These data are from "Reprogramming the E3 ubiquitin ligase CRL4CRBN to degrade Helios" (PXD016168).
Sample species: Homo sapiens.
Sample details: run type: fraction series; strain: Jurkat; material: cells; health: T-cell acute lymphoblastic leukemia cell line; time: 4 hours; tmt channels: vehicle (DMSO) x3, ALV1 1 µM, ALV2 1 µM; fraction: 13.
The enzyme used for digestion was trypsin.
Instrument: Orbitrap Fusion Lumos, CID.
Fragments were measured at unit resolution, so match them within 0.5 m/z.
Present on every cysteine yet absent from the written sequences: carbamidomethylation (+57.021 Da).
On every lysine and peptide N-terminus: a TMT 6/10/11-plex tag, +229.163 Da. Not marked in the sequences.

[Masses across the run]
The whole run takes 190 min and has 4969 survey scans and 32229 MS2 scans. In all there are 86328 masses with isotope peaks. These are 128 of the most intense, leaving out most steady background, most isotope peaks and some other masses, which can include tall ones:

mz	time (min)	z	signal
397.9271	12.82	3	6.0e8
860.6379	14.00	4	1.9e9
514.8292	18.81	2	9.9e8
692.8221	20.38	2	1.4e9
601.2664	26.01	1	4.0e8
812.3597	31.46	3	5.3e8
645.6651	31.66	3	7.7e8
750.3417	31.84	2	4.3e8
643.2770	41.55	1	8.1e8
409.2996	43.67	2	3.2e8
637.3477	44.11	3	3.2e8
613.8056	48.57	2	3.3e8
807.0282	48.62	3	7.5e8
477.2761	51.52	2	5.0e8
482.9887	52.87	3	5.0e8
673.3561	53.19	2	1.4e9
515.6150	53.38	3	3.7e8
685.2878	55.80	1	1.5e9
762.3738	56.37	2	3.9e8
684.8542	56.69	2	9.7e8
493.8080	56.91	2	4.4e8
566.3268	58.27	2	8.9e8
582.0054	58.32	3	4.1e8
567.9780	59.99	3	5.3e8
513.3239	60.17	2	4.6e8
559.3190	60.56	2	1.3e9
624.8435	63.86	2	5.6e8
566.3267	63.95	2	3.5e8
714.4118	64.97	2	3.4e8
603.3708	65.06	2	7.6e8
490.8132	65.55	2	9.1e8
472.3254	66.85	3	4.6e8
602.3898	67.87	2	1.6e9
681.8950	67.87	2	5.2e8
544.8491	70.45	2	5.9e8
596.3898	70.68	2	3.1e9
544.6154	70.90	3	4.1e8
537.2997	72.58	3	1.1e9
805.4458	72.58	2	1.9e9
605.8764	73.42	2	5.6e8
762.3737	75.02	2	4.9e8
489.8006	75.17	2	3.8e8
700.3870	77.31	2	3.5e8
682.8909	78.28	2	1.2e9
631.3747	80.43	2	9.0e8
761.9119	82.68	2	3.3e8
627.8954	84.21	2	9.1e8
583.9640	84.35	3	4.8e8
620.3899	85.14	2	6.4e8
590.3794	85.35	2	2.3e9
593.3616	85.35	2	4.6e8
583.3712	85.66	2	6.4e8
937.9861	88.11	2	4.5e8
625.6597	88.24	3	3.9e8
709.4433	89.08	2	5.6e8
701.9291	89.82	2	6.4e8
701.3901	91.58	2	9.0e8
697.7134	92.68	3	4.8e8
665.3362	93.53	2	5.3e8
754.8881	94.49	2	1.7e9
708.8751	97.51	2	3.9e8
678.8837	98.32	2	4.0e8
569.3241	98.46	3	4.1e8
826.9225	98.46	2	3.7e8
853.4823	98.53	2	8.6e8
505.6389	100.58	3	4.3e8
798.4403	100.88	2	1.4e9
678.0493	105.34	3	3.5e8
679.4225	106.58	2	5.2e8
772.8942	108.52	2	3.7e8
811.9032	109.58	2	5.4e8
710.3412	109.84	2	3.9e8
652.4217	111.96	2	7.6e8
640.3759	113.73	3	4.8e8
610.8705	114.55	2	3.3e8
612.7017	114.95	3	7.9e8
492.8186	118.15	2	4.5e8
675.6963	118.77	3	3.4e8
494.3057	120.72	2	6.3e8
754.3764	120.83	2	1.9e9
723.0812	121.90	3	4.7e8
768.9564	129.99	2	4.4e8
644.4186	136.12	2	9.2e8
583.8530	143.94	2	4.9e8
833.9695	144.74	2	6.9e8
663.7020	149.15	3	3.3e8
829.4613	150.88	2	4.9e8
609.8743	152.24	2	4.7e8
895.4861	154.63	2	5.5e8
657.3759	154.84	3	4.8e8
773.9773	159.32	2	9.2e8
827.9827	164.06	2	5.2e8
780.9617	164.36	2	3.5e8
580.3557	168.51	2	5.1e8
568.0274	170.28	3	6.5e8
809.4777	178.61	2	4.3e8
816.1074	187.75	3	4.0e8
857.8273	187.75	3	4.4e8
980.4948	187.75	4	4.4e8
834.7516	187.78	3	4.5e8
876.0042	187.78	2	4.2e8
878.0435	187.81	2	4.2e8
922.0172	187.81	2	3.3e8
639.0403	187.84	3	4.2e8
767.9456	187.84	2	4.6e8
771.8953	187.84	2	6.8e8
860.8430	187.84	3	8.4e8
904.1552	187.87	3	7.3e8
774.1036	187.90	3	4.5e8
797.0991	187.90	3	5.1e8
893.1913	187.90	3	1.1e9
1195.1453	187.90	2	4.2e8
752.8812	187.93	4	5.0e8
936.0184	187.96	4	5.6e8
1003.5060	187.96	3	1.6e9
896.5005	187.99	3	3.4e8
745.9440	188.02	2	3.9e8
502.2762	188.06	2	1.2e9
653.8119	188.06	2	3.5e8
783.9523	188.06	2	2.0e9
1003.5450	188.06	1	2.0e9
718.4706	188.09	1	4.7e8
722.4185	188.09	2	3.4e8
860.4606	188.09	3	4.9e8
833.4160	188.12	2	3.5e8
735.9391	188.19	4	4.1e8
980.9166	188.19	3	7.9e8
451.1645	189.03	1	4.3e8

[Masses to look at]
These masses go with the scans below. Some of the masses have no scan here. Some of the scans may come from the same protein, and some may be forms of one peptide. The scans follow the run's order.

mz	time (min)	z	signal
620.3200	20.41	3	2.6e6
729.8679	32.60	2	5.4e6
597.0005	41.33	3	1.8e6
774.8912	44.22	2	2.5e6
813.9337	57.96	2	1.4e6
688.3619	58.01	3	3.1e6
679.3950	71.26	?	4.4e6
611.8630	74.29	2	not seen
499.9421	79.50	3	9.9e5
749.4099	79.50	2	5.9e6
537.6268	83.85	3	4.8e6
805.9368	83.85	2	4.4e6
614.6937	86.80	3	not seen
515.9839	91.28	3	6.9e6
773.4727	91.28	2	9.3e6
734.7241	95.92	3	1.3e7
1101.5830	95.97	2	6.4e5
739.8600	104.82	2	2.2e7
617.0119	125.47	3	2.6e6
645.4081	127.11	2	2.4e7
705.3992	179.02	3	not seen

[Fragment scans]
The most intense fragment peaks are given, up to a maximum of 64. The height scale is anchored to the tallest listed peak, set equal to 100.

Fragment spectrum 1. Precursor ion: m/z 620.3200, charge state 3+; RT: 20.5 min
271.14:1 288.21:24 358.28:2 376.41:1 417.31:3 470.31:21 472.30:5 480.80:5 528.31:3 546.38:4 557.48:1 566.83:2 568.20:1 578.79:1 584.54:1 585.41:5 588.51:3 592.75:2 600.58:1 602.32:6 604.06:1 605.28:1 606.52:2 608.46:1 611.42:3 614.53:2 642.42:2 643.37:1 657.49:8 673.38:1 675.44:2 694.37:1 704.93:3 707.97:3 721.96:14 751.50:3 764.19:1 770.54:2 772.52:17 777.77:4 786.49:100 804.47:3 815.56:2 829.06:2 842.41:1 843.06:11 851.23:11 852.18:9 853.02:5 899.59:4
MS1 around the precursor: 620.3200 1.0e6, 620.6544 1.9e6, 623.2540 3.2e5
Peak assignments:
786.49 → b11^2
288.21 → y2
721.96 → b10^2
843.06 → b12^2
657.49 → b9^2
472.30 → b2
480.80 → y7^2
585.41 → b3
546.38 → y4
899.59 → b6
751.50 → y12^2
417.31 → y3
804.47 → y6
642.42 → b4
770.54 → b5
675.44 → y5
Best candidate: QNLGQEREEEEIR, very strong, 99%
Source protein: Centrosome-associated protein CEP250 (CEP250, Q9BV73)

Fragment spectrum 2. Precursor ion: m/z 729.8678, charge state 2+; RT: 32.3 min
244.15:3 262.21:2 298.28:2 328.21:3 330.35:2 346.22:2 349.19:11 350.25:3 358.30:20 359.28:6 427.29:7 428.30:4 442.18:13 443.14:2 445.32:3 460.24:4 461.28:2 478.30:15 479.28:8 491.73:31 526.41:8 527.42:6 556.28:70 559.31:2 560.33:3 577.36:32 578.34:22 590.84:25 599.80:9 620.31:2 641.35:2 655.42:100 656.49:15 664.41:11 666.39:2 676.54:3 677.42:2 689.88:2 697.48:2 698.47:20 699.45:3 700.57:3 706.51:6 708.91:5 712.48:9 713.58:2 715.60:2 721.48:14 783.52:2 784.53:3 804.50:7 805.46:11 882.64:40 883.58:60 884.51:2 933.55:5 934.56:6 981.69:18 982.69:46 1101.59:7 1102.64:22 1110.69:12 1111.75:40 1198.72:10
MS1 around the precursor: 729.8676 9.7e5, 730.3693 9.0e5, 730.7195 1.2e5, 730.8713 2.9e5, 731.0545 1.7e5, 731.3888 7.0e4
Peak assignments:
655.42 → b4
882.64 → b7
577.36 → y5
358.30 → b1
698.47 → a5
981.69 → b8
478.30 → y4
656.49 → b4 M+1
1110.69 → b9
349.19 → y3
526.41 → b3
1101.59 → y11
804.50 → y8
427.29 → a2
359.28 → b1 M+1
933.55 → y9
460.24 → y4-H2O
350.25 → y3 M+1
676.54 → y6
244.15 → y2-H2O
560.33 → y5-NH3
262.21 → y2
559.31 → y5-H2O
783.52 → b6
330.35 → a1
Best candidate: QPAEAGVVESEN, very strong, 99%
Source protein: Centromere protein S (CENPS, Q8N2Z9)

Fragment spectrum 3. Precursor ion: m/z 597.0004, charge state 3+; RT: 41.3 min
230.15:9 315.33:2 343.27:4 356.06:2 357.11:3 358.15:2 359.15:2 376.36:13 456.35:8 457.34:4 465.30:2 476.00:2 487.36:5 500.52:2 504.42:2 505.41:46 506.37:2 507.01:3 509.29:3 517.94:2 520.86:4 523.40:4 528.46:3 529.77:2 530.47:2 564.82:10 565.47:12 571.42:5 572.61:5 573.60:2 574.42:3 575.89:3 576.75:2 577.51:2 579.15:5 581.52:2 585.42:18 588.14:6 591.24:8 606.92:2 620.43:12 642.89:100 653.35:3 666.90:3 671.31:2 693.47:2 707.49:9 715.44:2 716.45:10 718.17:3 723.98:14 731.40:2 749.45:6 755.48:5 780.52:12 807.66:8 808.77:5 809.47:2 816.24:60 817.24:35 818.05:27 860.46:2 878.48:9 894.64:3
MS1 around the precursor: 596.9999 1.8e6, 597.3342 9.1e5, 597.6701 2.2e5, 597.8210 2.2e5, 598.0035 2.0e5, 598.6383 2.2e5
Peak assignments:
642.89 → b9^2
505.41 → y2
585.42 → b8^2
723.98 → y10^2
376.36 → y1
620.43 → y3
565.47 → y7-H2O^2
878.48 → y5
707.49 → b10^2
591.24 → parent-H2O^3
456.35 → b6^2
749.45 → y4
755.48 → b5
487.36 → y2-H2O
520.86 → b7^2
343.27 → b1
574.42 → y7^2
894.64 → b6-NH3
528.46 → b3
666.90 → y9^2
506.37 → y2 M+1
315.33 → a1
860.46 → y5-H2O
Best candidate: INANIREEDEK, very strong, 99%
Source protein: Anaphase-promoting complex subunit 2 (ANAPC2, Q9UJX6)

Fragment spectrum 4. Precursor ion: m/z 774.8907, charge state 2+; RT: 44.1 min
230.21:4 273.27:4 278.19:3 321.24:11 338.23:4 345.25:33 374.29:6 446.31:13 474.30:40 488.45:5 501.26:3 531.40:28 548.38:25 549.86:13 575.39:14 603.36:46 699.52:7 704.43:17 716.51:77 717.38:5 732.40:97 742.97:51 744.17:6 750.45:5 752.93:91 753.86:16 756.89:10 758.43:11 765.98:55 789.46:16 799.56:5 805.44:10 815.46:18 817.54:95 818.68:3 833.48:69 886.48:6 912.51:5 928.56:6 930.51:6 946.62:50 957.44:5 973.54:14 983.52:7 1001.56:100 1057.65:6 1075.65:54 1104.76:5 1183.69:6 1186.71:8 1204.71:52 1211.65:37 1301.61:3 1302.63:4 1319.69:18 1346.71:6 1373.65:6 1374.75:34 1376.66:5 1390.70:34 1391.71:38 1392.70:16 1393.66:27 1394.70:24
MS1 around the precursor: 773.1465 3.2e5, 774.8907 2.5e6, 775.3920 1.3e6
Peak assignments:
1001.56 → b7
732.40 → b4
817.54 → y7
716.51 → y6
833.48 → b5
765.98 → parent-H2O^2
1075.65 → y9
1204.71 → y10
946.62 → y8
603.36 → b3
474.30 → b2
1211.65 → b9
1374.75 → b10
345.25 → b1
531.40 → y4-NH3
548.38 → y4
815.46 → b5-H2O
704.43 → a4
575.39 → a3
973.54 → a7
446.31 → a2
321.24 → y2-NH3
805.44 → a5
1186.71 → y10-H2O
983.52 → b7-H2O
699.52 → y6-NH3
928.56 → y8-H2O
1057.65 → y9-H2O
930.51 → b6
1346.71 → a10
1183.69 → a9
717.38 → y6 M+1
912.51 → b6-H2O
799.56 → y7-H2O
338.23 → y2
818.68 → y7 M+1
Best candidate: DEEETPAPIYR, very strong, 99%
Source protein: E3 ubiquitin-protein ligase HERC2 (HERC2, O95714)

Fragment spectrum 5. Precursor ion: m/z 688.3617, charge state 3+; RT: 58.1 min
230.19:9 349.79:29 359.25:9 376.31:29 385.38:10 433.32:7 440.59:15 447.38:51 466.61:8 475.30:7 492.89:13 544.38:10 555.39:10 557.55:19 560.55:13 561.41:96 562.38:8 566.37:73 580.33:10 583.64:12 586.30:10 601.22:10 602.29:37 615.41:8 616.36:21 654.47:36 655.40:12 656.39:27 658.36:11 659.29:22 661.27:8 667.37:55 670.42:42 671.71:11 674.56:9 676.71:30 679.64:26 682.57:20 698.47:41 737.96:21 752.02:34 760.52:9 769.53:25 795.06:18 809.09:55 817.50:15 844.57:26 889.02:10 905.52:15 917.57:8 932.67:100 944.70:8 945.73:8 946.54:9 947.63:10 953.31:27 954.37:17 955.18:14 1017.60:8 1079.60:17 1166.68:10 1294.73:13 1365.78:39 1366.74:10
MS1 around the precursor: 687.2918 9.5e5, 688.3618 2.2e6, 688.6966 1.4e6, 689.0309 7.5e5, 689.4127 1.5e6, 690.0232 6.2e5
Peak assignments:
932.67 → b7
561.41 → y3
566.37 → y8^2
809.09 → b13^2
447.38 → y2
698.47 → y4
1365.78 → b11
654.47 → b5
752.02 → b12^2
376.31 → y1
349.79 → y4^2
844.57 → b14^2
769.53 → y5
682.57 → parent-H2O^3
557.55 → y8-H2O^2
1079.60 → b8
817.50 → b6
1294.73 → b10
492.89 → y7^2
655.40 → b5 M+1
1166.68 → b9
544.38 → y3-NH3
1366.74 → b11 M+1
385.38 → y5^2
555.39 → b4
889.02 → y14^2
674.56 → b11-H2O^2
562.38 → y3 M+1
466.61 → b7^2
Best candidate: GPNGVYDFSQAHNAK, very strong, 99%
Source protein: Melanoma-associated antigen D1 (MAGED1, Q9Y5V3)

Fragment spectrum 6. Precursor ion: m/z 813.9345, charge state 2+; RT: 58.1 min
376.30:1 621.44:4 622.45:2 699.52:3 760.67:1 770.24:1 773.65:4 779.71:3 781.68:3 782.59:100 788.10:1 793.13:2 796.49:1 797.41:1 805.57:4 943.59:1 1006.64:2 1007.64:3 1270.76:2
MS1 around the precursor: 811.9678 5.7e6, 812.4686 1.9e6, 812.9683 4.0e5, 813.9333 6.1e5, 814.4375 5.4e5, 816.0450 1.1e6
Peak assignments:
621.44 → y3
1006.64 → b7
376.30 → y1
Best candidate: QSSVLM[+15.9949]DNMK, weak, 60%
Source protein: Centromere protein H (CENPH, Q9H3R5), if the peptide is right

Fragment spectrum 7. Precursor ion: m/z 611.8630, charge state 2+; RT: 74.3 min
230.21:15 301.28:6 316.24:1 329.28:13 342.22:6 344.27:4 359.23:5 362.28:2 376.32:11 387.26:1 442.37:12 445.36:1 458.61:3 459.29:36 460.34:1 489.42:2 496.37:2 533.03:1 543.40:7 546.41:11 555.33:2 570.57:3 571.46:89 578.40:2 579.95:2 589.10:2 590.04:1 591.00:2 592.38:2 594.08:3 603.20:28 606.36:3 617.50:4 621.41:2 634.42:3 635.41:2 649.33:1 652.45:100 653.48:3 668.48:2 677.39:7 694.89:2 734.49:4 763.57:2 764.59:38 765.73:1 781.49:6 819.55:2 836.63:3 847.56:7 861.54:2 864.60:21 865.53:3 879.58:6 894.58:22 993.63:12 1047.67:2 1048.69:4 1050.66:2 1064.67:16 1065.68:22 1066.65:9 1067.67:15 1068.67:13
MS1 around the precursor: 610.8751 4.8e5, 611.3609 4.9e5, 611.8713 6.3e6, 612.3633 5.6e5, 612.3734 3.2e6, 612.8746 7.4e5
Peak assignments:
764.59 → y5
459.29 → b2
603.20 → parent-H2O^2
442.37 → b2-NH3
546.41 → y3
376.32 → y1
847.56 → b6
677.39 → b4
879.58 → y6
359.23 → y1-NH3
734.49 → b5
344.27 → b1
617.50 → y4
606.36 → b3
578.40 → a3
489.42 → y2
765.73 → y5 M+1
460.34 → b2 M+1
316.24 → a1
Best candidate: NDFAGLK, very strong, 99%
Source protein: Slit homolog 1 protein (SLIT1, O75093)

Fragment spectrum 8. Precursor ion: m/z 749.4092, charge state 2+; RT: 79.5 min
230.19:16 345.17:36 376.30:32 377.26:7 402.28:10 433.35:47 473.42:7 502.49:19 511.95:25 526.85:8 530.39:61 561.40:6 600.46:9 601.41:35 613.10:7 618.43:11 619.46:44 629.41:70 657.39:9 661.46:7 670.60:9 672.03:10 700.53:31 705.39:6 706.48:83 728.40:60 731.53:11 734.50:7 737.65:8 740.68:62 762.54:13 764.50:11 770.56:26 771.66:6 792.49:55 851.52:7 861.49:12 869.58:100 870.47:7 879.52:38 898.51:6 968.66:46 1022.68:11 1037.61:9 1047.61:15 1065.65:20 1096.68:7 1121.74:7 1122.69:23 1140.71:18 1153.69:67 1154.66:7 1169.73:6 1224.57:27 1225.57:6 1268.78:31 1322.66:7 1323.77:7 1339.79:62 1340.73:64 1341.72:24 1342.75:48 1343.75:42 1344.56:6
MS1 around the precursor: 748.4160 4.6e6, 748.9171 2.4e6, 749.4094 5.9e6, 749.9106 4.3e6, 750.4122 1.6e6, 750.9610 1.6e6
Peak assignments:
869.58 → y5
706.48 → y4
629.41 → b4
1153.69 → y8
740.68 → parent-H2O^2
530.39 → b3
792.49 → b5
433.35 → y2
968.66 → y6
619.46 → y3
879.52 → b6
345.17 → b1
601.41 → y3-H2O
376.30 → y1
1122.69 → b8
1065.65 → b7
502.49 → a3
1047.61 → b7-H2O
861.49 → b6-H2O
764.50 → a5
402.28 → b2
1037.61 → a7
1096.68 → y7
377.26 → y1 M+1
870.47 → y5 M+1
1154.66 → y8 M+1
Best candidate: DGQVYSWGK, very strong, 99%
Source protein: E3 ubiquitin-protein ligase HERC2 (HERC2, O95714)

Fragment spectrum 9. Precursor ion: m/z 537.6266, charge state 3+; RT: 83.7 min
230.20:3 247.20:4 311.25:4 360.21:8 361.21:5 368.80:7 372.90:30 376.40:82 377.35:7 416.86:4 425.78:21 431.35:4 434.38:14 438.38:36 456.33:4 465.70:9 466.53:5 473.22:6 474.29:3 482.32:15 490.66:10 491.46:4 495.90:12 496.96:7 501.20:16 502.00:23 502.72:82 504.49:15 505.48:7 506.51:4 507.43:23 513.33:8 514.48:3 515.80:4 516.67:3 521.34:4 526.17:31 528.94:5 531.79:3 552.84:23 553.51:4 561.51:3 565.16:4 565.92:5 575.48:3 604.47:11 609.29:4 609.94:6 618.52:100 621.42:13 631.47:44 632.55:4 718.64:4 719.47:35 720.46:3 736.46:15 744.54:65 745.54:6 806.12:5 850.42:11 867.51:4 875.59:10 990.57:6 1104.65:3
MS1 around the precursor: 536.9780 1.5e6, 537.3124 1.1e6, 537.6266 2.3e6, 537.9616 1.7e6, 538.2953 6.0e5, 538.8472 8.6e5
Peak assignments:
618.52 → b9^2
376.40 → y1
744.54 → b5
631.47 → b4
438.38 → b6^2
719.47 → y4-NH3
372.90 → b5^2
507.43 → y2
552.84 → b8^2
736.46 → y4
434.38 → y5^2
621.42 → y3
495.90 → b7^2
604.47 → y3-NH3
490.66 → y6^2
875.59 → b6
377.35 → y1 M+1
368.80 → y4^2
745.54 → b5 M+1
990.57 → b7
632.55 → b4 M+1
311.25 → y3^2
867.51 → y5
1104.65 → b8
720.46 → y4-NH3 M+1
Best candidate: QSSVLMDNMK, very strong, 99%
Source protein: Centromere protein H (CENPH, Q9H3R5)

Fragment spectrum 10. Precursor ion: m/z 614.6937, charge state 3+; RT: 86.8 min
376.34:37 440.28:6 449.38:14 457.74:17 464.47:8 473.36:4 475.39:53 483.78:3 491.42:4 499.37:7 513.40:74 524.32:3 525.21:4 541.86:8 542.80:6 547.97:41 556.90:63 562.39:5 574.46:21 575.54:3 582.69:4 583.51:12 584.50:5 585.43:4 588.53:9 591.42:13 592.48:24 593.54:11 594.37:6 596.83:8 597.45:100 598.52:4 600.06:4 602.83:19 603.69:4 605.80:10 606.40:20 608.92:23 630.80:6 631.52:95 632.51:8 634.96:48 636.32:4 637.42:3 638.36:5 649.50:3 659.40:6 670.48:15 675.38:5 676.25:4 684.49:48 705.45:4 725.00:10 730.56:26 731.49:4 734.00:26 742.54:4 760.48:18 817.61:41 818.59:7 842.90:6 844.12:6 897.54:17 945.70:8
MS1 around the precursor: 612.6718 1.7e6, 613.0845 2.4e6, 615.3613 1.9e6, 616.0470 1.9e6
Peak assignments:
597.45 → b9-H2O^2
631.52 → y4
513.40 → b7^2
556.90 → b8^2
475.39 → y2
684.49 → b11^2
634.96 → b10^2
547.97 → b8-H2O^2
817.61 → y6
376.34 → y1
730.56 → y5
734.00 → b12^2
592.48 → y9^2
608.92 → parent-H2O^3
574.46 → y3
606.40 → b9^2
760.48 → b5
897.54 → b6
449.38 → b6^2
583.51 → y9-H2O^2
725.00 → b12-H2O^2
464.47 → y7-H2O^2
541.86 → y8^2
945.70 → y7
632.51 → y4 M+1
818.59 → y6 M+1
659.40 → b4
731.49 → y5 M+1
575.54 → y3 M+1
Best candidate: WGSVTHQSVGVVK, very strong, 99%
Source protein: E3 ubiquitin-protein ligase HERC2 (HERC2, O95714)

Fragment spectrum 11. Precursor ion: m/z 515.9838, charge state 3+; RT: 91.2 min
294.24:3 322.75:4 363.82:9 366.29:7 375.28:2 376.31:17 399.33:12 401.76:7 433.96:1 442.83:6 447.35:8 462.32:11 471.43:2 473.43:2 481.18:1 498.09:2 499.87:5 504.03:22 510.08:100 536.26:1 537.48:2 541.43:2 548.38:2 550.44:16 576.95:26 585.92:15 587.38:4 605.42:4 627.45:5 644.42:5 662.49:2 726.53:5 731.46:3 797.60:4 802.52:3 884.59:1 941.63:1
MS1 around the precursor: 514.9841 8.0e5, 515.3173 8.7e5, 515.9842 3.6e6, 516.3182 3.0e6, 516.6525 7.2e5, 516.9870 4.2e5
Peak assignments:
510.08 → parent-H2O^3
576.95 → b11-H2O^2
376.31 → y1
550.44 → b10^2
585.92 → b11^2
399.33 → b6^2
462.32 → b8-H2O^2
363.82 → b5^2
447.35 → y2
401.76 → y7-H2O^2
366.29 → y6-H2O^2
442.83 → b7^2
644.42 → y5-H2O
726.53 → b5
499.87 → b9^2
627.45 → b4
797.60 → b6
605.42 → y4
587.38 → y4-H2O
731.46 → y6-H2O
802.52 → y7-H2O
471.43 → b8^2
548.38 → y3
662.49 → y5
884.59 → b7
941.63 → b8
Best candidate: GLNLVASGGTAK, very strong, 99%
Source protein: Bifunctional purine biosynthesis protein ATIC (ATIC, P31939)

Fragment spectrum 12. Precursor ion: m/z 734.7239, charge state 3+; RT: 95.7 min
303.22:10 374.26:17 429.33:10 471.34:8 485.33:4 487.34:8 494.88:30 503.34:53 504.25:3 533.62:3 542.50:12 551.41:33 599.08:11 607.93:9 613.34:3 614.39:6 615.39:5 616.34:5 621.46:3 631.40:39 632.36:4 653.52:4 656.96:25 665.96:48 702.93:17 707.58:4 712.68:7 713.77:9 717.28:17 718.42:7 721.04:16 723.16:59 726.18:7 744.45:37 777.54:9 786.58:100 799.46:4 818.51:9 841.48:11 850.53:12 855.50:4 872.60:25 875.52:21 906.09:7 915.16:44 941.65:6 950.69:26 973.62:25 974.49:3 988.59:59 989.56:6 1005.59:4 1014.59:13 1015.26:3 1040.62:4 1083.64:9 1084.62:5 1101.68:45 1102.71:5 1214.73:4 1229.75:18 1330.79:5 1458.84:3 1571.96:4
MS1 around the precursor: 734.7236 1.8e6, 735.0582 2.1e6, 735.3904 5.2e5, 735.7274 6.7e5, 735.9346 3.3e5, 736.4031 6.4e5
Peak assignments:
786.58 → b12^2
988.59 → b7
503.34 → y4
665.96 → b10^2
1101.68 → y9 or b8
915.16 → b14^2
631.40 → y5
744.45 → y6
551.41 → y9^2 or b8^2
494.88 → b7^2
950.69 → b15^2
872.60 → y7
973.62 → y8
656.96 → b10-H2O^2
875.52 → b6
1229.75 → b9
374.26 → y3
721.04 → b11-H2O^2
1014.59 → b16^2
542.50 → b8-H2O^2 or y9-H2O^2
850.53 → b13^2
841.48 → b13-H2O^2
599.08 → y10-H2O^2
303.22 → y2
777.54 → b12-H2O^2
818.51 → b5
607.93 → y10^2
1083.64 → b8-H2O or y9-H2O
487.34 → b2 or y8^2
906.09 → b14-H2O^2
989.56 → b7 M+1
941.65 → b15-H2O^2
614.39 → y5-NH3
1330.79 → b10
632.36 → y5 M+1
1005.59 → b16-H2O^2
1571.96 → b12
1214.73 → y10
485.33 → y4-H2O
855.50 → y7-NH3
1458.84 → b11
974.49 → y8 M+1
613.34 → y5-H2O
504.25 → y4 M+1
Best candidate: EQETTGILQTQLQEAQR, very strong, 99%
Source protein: Centrosome-associated protein CEP250 (CEP250, Q9BV73)

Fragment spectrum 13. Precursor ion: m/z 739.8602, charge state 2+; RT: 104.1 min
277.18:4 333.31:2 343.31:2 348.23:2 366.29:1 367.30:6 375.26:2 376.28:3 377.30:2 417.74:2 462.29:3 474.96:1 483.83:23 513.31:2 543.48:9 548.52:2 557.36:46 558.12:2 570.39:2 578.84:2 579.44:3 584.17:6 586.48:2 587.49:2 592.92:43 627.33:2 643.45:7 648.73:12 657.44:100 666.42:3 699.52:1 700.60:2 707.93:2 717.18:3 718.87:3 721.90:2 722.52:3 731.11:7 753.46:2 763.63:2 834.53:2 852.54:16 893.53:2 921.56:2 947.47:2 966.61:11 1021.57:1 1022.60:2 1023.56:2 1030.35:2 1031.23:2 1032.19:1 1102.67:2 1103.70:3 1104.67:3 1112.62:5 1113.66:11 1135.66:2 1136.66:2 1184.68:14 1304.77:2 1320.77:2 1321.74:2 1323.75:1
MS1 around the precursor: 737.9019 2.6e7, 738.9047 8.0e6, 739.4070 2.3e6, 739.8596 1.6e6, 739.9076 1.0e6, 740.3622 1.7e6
Peak assignments:
657.44 → b10^2
557.36 → b8^2
592.92 → b9^2
483.83 → b7^2
852.54 → b6
1184.68 → b9
1113.66 → b8
966.61 → b7
731.11 → parent-H2O^2
367.30 → b1
1112.62 → y10
277.18 → y2-H2O
579.44 → b3
666.42 → b4
627.33 → y5
348.23 → y3-H2O
753.46 → b5
513.31 → y4
366.29 → y3
Best candidate: HPDSSVNFAEF, very strong, 99%
Source protein: High mobility group protein B2 (HMGB2, P26583)

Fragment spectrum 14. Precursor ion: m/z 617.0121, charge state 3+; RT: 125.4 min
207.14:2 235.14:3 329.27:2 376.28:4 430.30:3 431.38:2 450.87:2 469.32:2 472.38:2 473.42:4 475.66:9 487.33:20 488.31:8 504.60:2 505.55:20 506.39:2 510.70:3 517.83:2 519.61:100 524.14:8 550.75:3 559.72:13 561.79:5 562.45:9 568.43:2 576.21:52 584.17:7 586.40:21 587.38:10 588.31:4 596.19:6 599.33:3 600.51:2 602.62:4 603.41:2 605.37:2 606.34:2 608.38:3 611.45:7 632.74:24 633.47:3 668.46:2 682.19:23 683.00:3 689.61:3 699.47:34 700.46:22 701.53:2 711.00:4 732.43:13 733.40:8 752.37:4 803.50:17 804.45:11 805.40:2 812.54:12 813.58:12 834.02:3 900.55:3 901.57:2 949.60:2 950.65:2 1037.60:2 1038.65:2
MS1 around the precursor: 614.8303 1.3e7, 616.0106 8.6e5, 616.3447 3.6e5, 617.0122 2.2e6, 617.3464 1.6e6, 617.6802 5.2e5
Peak assignments:
519.61 → b7^2
576.21 → b8^2
699.47 → y7
632.74 → b9^2
682.19 → b10^2
586.40 → y6
487.33 → y5
803.50 → b5
732.43 → b4
559.72 → y11^2
812.54 → y8
804.45 → b5 M+1
587.38 → y6 M+1
475.66 → y9^2
733.40 → b4 M+1
524.14 → y10^2
488.31 → y5 M+1
689.61 → y13^2
900.55 → b6
430.30 → y4
469.32 → y5-H2O
472.38 → b2
901.57 → b6 M+1
1037.60 → b7
949.60 → y9
Best candidate: LQ[+0.9840]MEAPHIIVGTPGR, strong, 95%
Source protein: Eukaryotic initiation factor 4A-I (EIF4A1, P60842)

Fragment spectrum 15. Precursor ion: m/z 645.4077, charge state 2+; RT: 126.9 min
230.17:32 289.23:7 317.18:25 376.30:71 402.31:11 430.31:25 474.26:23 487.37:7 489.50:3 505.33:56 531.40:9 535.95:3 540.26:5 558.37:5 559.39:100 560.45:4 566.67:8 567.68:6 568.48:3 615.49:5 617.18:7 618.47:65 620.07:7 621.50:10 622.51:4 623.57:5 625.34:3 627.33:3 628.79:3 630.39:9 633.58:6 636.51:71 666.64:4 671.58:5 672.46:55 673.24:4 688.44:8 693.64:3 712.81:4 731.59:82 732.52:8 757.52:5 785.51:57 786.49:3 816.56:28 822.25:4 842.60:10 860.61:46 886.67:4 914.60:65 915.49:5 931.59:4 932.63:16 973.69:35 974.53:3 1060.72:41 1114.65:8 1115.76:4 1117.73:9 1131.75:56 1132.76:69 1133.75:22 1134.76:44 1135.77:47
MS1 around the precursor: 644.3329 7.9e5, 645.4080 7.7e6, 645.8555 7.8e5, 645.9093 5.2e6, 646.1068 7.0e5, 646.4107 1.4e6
Peak assignments:
559.39 → b3
731.59 → y4
636.51 → parent-H2O^2
376.30 → y1
618.47 → y3
914.60 → b6
785.51 → b5
505.33 → y2
672.46 → b4
860.61 → y5
973.69 → y6
317.18 → b1
430.31 → b2
402.31 → a2
842.60 → y5-H2O
531.40 → a3
732.52 → y4 M+1
289.23 → a1
757.52 → a5
915.49 → b6 M+1
886.67 → a6
560.45 → b3 M+1
786.49 → b5 M+1
974.53 → y6 M+1
Best candidate: SLELLEK, very strong, 99%
Source protein: Anaphase-promoting complex subunit 2 (ANAPC2, Q9UJX6)

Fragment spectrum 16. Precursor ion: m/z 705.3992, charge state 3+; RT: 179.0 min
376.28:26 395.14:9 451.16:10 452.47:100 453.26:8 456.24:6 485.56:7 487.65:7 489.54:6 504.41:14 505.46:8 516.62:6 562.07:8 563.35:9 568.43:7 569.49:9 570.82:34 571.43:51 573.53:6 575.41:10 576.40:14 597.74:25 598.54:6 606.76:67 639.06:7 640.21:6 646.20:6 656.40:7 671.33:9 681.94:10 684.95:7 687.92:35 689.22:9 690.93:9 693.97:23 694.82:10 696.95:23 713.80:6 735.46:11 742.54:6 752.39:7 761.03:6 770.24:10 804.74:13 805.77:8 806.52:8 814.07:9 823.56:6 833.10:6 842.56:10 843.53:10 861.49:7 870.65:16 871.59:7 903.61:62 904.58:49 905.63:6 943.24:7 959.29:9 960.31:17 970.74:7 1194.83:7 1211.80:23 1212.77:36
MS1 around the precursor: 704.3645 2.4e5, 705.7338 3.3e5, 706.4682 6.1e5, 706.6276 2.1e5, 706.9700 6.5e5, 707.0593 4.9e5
Peak assignments:
452.47 → y6^2
606.76 → b9^2
903.61 → y6
570.82 → b8^2
376.28 → y1
1211.80 → b9
870.65 → b5
504.41 → y2
735.46 → y4
575.41 → y3
562.07 → b8-H2O^2
871.59 → b5 M+1
573.53 → y9^2
Best candidate: VWLIEVNGAPACAQK, very strong, 99%
Source protein: Tubulin--tyrosine ligase (TTL, Q8NG68)

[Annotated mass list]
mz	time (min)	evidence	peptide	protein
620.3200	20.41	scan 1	QNLGQEREEEEIR	CEP250
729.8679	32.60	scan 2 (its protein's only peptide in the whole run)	QPAEAGVVESEN	CENPS (rests on one peptide)
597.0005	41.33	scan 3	INANIREEDEK	ANAPC2
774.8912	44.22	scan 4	DEEETPAPIYR	HERC2
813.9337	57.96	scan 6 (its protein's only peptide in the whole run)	QSSVLM[+15.9949]DNMK (uncertain)	CENPH, if the peptide is right (rests on one peptide)
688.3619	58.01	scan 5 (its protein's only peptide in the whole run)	GPNGVYDFSQAHNAK	MAGED1 (rests on one peptide)
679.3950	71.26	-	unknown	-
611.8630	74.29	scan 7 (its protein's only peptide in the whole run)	NDFAGLK	SLIT1 (rests on one peptide)
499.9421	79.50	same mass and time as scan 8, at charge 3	DGQVYSWGK	HERC2
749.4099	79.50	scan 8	DGQVYSWGK	HERC2
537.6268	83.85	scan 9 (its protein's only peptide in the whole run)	QSSVLMDNMK	CENPH (rests on one peptide)
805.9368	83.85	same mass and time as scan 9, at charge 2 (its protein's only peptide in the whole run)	QSSVLMDNMK	CENPH (rests on one peptide)
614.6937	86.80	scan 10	WGSVTHQSVGVVK	HERC2
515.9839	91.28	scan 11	GLNLVASGGTAK	ATIC
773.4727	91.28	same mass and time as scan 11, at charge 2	GLNLVASGGTAK	ATIC
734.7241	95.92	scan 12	EQETTGILQTQLQEAQR	CEP250
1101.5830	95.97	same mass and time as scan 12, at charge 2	EQETTGILQTQLQEAQR	CEP250
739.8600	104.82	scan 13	HPDSSVNFAEF	HMGB2
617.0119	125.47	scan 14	LQ[+0.9840]MEAPHIIVGTPGR	EIF4A1
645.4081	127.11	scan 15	SLELLEK	ANAPC2
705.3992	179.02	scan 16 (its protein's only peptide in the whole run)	VWLIEVNGAPACAQK	TTL (rests on one peptide)

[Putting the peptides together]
- Scans 1 and 12: 2 peptides of Centrosome-associated protein CEP250 (CEP250, Q9BV73). These scans cover residues 962-978 and 2078-2090 of its 2442 residues.
- Scans 3 and 15: 2 peptides of Anaphase-promoting complex subunit 2 (ANAPC2, Q9UJX6). These scans cover residues 128-134 and 570-580 of its 822 residues.
- Scans 4, 8 and 10: 3 peptides of E3 ubiquitin-protein ligase HERC2 (HERC2, O95714). These scans cover residues 83-93, 675-683 and 2658-2670 of its 4834 residues.